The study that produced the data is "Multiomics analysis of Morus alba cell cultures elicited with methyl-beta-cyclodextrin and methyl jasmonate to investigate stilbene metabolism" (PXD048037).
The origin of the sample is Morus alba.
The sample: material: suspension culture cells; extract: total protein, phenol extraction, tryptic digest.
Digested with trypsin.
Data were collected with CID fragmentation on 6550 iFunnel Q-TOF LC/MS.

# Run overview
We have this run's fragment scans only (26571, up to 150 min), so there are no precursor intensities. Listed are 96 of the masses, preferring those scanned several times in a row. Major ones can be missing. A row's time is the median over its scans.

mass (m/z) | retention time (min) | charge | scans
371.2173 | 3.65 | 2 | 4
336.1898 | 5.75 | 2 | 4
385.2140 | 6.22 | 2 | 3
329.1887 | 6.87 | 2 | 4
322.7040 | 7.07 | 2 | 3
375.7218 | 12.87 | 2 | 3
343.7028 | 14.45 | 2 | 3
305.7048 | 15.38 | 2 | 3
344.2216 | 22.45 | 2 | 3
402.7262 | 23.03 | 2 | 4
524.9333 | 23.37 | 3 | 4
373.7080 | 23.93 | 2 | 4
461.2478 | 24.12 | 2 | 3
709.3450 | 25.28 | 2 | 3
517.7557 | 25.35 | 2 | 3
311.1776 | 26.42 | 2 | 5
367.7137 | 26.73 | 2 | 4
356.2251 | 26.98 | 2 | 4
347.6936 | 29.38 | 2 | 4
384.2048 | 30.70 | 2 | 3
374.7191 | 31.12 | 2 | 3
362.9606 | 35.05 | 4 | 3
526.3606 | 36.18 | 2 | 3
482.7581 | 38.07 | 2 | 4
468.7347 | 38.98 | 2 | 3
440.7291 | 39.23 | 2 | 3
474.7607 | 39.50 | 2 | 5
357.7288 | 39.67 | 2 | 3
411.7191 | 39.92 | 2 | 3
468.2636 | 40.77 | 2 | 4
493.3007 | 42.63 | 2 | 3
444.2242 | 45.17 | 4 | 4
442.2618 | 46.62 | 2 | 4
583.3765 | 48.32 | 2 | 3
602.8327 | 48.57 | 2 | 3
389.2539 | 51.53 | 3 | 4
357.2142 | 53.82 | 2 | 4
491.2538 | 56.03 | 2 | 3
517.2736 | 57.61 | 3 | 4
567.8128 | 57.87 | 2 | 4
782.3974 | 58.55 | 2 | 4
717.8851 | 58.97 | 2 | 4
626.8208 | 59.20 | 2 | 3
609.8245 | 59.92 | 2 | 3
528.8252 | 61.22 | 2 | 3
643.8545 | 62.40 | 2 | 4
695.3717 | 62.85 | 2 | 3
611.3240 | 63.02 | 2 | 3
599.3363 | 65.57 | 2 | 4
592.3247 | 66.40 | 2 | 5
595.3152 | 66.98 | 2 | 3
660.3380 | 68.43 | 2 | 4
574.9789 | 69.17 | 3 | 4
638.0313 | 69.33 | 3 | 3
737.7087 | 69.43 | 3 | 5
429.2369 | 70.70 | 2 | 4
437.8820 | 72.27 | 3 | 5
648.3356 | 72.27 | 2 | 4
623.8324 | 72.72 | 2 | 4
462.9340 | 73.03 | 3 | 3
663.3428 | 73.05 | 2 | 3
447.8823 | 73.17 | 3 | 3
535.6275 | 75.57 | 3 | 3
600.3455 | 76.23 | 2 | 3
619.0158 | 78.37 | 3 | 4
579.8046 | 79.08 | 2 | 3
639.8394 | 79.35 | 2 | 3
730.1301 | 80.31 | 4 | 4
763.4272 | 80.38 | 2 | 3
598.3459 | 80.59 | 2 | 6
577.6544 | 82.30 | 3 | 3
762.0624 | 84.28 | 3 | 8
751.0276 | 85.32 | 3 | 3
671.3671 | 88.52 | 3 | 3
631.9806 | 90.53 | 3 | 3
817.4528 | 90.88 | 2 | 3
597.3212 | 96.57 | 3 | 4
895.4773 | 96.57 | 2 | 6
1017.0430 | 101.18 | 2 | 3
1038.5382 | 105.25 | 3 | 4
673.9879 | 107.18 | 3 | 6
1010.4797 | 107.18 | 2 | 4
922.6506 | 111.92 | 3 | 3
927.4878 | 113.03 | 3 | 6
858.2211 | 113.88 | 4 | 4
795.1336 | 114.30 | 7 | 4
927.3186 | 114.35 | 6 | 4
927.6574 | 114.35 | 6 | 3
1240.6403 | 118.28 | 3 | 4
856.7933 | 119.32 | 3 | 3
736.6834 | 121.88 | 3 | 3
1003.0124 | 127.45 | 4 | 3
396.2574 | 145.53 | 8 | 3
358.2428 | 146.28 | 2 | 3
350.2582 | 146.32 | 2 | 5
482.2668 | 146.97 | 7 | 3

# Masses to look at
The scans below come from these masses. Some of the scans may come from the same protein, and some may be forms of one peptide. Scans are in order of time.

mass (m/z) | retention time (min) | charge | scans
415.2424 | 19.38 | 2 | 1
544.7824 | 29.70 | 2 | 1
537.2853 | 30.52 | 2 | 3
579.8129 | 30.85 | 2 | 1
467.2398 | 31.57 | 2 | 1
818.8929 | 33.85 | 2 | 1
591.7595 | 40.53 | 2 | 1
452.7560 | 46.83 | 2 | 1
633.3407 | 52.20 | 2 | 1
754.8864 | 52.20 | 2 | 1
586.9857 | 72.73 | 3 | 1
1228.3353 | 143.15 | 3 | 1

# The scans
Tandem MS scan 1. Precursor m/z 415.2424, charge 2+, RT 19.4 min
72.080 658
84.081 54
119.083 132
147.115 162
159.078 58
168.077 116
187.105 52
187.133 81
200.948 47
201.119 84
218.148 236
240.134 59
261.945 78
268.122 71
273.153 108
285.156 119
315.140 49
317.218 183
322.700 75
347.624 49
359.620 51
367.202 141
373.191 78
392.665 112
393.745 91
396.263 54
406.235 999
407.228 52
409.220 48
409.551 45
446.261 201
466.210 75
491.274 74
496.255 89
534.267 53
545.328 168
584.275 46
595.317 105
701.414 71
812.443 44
Proposed sequence: QGVVEVAK [near certain, 99%]
Identified fragments: y(1) +K at 147.115; y(2) +A at 218.148; y(3) +V at 317.218; y(4) +E at 446.261; y(5) +V at 545.328; y(6)++ +V at 322.700; y(7) +G at 701.414; b(3) +QGV at 285.156; b(2)-H2O at 168.077; b(4)-NH3 at 367.202; b(6)-NH3 at 595.317; parent-H2O++ at 406.235; imm. V at 72.080; imm. K-NH3 at 84.081

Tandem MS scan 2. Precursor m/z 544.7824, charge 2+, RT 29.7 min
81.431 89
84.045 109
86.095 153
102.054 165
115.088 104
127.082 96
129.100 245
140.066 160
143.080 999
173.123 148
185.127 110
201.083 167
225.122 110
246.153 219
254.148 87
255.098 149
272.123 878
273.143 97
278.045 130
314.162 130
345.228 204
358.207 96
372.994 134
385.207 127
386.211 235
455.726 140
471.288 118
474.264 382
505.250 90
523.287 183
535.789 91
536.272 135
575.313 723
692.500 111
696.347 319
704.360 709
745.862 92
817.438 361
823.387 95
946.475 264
Proposed sequence: AAELETEVAR [near certain, 99%]
Identified fragments: y(2) +AR at 246.153; y(3) +V at 345.228; y(4) +E at 474.264; y(5) +T at 575.313; y(6) +E at 704.360; y(7) +L at 817.438; y(8) +E at 946.475; b(2) +AA at 143.080; b(3) +E at 272.123; b(4) +L at 385.207; a(2) at 115.088; parent-NH3++ at 536.272; imm. E-H2O at 84.045; imm. L/I at 86.095; imm. E at 102.054

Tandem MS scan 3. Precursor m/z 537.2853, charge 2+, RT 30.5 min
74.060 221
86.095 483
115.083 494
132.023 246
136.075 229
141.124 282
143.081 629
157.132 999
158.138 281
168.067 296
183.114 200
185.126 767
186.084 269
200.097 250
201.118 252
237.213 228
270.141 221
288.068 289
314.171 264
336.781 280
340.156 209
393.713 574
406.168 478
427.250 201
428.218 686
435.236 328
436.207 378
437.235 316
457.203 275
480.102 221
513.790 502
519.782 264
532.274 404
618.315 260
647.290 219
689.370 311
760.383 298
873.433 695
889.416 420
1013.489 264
Proposed sequence: AIELDPSNSK [very likely, 90%]
Identified fragments: y(5) at 532.274; y(6) +D at 647.290; y(7) +L at 760.383; y(8) +E at 889.416; b(2) +AI at 185.126; b(3) +E at 314.171; b(4) +L at 427.250; y(8)-H2O++ at 436.207; a(2) at 157.132; imm. L/I at 86.095

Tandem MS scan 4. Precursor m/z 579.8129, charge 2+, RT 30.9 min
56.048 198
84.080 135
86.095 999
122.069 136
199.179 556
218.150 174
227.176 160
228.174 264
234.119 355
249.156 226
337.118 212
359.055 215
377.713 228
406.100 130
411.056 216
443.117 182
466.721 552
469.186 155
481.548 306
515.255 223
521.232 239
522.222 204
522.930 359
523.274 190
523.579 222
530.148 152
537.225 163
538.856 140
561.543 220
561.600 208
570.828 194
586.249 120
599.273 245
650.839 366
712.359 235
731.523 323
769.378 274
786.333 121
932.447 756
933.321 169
Proposed sequence: IIYGIHDEAK [near certain, 99%]
Identified fragments: y(2) +AK at 218.150; y(5) +HDE at 599.273; y(6) +I at 712.359; y(7) +G at 769.378; y(8) +Y at 932.447; y(8)++ at 466.721; y(9)++ +I at 523.274; b(2) +II at 227.176; a(2) at 199.179; imm. K-NH3 at 84.080; imm. L/I at 86.095

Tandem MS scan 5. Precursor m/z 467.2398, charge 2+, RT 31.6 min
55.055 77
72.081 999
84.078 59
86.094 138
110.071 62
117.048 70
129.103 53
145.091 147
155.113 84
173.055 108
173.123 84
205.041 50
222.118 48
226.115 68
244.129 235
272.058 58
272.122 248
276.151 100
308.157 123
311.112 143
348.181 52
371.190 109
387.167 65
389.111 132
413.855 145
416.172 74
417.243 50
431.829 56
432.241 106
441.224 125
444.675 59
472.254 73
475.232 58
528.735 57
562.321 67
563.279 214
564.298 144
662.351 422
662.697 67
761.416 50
Proposed sequence: DGVVMGVEK [near certain, 99%]
Identified fragments: y(2) +EK at 276.151; y(4) +GV at 432.241; y(5) +M at 563.279; y(6) +V at 662.351; y(7) +V at 761.416; b(2) +DG at 173.055; b(3) +V at 272.122; b(4) +V at 371.190; y(1)-H2O at 129.103; a(3) at 244.129; imm. V at 72.081

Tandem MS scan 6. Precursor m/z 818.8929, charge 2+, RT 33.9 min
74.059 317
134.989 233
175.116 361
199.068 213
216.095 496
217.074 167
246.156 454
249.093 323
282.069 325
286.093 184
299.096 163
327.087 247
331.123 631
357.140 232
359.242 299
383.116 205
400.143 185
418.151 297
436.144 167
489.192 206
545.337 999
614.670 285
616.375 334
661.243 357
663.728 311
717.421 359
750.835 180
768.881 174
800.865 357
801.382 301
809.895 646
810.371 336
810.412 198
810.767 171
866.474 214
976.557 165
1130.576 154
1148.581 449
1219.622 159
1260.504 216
Proposed sequence: TNDSAGDGTTTASVLAR [near certain, 99%]
Identified fragments: y(1) +R at 175.116; y(2) +A at 246.156; y(3) +L at 359.242; y(5) +SV at 545.337; y(6) +A at 616.375; y(7) +T at 717.421; y(10) +GTT at 976.557; y(12) +GD at 1148.581; y(13) +A at 1219.622; b(2) +TN at 216.095; b(3) +D at 331.123; b(4) +S at 418.151; b(5) +A at 489.192; b(7) +GD at 661.243; y(12)-H2O at 1130.576; b(2)-NH3 at 199.068; b(4)-H2O at 400.143; b(14)-H2O at 1260.504; a(1) at 74.059; parent-H2O++ at 809.895; parent-NH3++ at 810.371

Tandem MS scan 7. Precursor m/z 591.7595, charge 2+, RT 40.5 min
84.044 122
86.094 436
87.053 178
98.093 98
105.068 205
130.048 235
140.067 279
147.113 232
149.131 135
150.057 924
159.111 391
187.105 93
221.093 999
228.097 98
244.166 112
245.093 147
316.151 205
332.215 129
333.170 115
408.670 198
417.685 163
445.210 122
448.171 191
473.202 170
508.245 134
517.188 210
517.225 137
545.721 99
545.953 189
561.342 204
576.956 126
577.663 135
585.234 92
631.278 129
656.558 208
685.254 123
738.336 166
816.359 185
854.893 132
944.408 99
Proposed sequence: SVEC[Carbamidomethyl]TGSIQAM [toss-up, 60%]
Identified fragments: y(1) +M at 150.057; y(2) +A at 221.093; b(2) +SV at 187.105; b(3) +E at 316.151; y(4)-NH3 at 445.210; b(8)-H2O at 816.359; b(9)-H2O at 944.408; a(2) at 159.111; imm. E-H2O at 84.044; imm. L/I at 86.094

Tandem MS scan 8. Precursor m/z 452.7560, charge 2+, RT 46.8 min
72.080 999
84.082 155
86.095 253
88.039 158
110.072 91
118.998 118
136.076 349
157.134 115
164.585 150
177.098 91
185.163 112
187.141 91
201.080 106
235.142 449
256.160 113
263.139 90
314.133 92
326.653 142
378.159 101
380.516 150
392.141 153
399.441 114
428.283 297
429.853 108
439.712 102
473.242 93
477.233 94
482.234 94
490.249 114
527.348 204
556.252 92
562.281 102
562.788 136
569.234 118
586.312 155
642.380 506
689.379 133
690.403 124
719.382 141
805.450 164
Proposed sequence: VYDVPALK [very likely, 85%]
Identified fragments: y(4) at 428.283; y(5) +V at 527.348; y(6) +D at 642.380; y(7) +Y at 805.450; b(2) +VY at 263.139; b(3) +D at 378.159; b(4) +V at 477.233; a(2) at 235.142; imm. V at 72.080; imm. L/I at 86.095; imm. D at 88.039; imm. Y at 136.076

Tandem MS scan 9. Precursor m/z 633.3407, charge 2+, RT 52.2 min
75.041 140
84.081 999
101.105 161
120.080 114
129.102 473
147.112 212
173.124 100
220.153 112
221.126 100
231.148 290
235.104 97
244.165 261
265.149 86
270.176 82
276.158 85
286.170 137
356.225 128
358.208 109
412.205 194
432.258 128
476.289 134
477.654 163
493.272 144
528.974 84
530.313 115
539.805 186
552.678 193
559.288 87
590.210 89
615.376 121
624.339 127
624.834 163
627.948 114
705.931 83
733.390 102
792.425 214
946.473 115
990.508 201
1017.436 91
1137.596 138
Proposed sequence: KFGVTEFVNPK [very likely, 90%]
Identified fragments: y(1) +K at 147.112; y(2) +P at 244.165; y(3) +N at 358.208; y(6) +EFV at 733.390; y(9) +GVT at 990.508; y(10) +F at 1137.596; b(4) at 432.258; y(1)-H2O at 129.102; parent-H2O++ at 624.339; parent-NH3++ at 624.834; imm. K-NH3 at 84.081; imm. F at 120.080

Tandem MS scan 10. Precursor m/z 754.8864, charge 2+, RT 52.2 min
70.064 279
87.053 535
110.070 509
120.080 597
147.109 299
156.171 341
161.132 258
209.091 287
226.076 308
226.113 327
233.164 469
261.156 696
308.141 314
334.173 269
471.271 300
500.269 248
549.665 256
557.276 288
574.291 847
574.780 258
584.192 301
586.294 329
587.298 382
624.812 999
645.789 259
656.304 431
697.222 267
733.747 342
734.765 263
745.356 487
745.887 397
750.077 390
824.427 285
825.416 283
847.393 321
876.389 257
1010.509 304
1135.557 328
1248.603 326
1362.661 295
Proposed sequence: FITHSVSFSEINK [near certain, 99%]
Identified fragments: y(1) +K at 147.109; y(7) at 824.427; y(9) +SV at 1010.509; y(10)++ +H at 574.291; b(2) +FI at 261.156; b(5) +THS at 586.294; b(10) at 1135.557; b(11) +I at 1248.603; b(11)++ at 624.812; b(12) +N at 1362.661; a(2) at 233.164; parent-H2O++ at 745.887; int. VSF at 334.173; imm. H at 110.070; imm. F at 120.080

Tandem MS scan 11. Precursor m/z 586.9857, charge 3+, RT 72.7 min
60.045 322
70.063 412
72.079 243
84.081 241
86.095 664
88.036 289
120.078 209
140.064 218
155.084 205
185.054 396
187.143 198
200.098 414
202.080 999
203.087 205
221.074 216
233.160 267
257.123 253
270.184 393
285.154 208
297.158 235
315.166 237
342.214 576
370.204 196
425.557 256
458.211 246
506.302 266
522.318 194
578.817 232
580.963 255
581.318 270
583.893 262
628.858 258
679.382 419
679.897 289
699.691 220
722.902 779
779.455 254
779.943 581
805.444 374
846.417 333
Proposed sequence: SNLSTGNLIHASYLLR [very likely, 90%]
Identified fragments: y(11)++ at 628.858; y(12)++ +T at 679.382; y(13)++ +S at 722.902; y(14)++ +L at 779.455; b(2) +SN at 202.080; b(3) +L at 315.166; b(2)-NH3 at 185.054; b(3)-H2O at 297.158; a(1) at 60.045; parent-NH3+++ at 581.318; int. GNL at 285.154; imm. L/I at 86.095

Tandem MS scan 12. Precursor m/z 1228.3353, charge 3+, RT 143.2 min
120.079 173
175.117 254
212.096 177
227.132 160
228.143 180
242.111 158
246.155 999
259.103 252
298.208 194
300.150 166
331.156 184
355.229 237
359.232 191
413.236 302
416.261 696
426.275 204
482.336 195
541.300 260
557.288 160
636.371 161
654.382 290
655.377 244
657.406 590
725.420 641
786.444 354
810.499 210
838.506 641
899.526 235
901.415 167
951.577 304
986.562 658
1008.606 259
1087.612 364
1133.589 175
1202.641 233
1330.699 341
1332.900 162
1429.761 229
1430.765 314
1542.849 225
Proposed sequence: unassigned

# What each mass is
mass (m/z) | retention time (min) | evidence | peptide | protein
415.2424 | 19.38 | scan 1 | QGVVEVAK | Proteasome subunit alpha type (W9QQK4)
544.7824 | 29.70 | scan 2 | AAELETEVAR | Peroxisomal and mitochondrial division factor 2 (W9RHF1)
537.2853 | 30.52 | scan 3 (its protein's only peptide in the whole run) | AIELDPSNSK | Protein SGT1 homolog (W9S0A6) (rests on one peptide)
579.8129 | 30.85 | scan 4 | IIYGIHDEAK | Proteasome subunit alpha type (W9QQK4)
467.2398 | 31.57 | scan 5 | DGVVMGVEK | Proteasome subunit alpha type (W9QQK4)
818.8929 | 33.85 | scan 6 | TNDSAGDGTTTASVLAR | RuBisCO large subunit-binding protein subunit alpha (W9SAI5)
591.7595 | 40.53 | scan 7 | SVEC[Carbamidomethyl]TGSIQAM (uncertain) | Alcohol dehydrogenase 1 (W9SL73), if the peptide is right
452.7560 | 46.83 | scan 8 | VYDVPALK | 60S ribosomal protein L18-2 (W9RVZ7)
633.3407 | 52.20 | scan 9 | KFGVTEFVNPK | Alcohol dehydrogenase 1 (W9SL73)
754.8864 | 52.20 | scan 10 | FITHSVSFSEINK | Alcohol dehydrogenase 1 (W9SL73)
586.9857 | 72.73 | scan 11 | SNLSTGNLIHASYLLR | 4-hydroxyphenylpyruvate dioxygenase (W9QP32)
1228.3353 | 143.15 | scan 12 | unlabelled | -

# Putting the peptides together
- Scans 1, 4 and 5: 3 peptides of Proteasome subunit alpha type (L484_013680, W9QQK4, Morus notabilis). These scans cover residues 44-52 and 188-205 of its 249 residues.
- Scans 9 and 10: 2 peptides of Alcohol dehydrogenase 1 (L484_000865, W9SL73, Morus notabilis). These scans cover residues 238-248 and 376-388 of its 441 residues. Scan 7 may belong here too.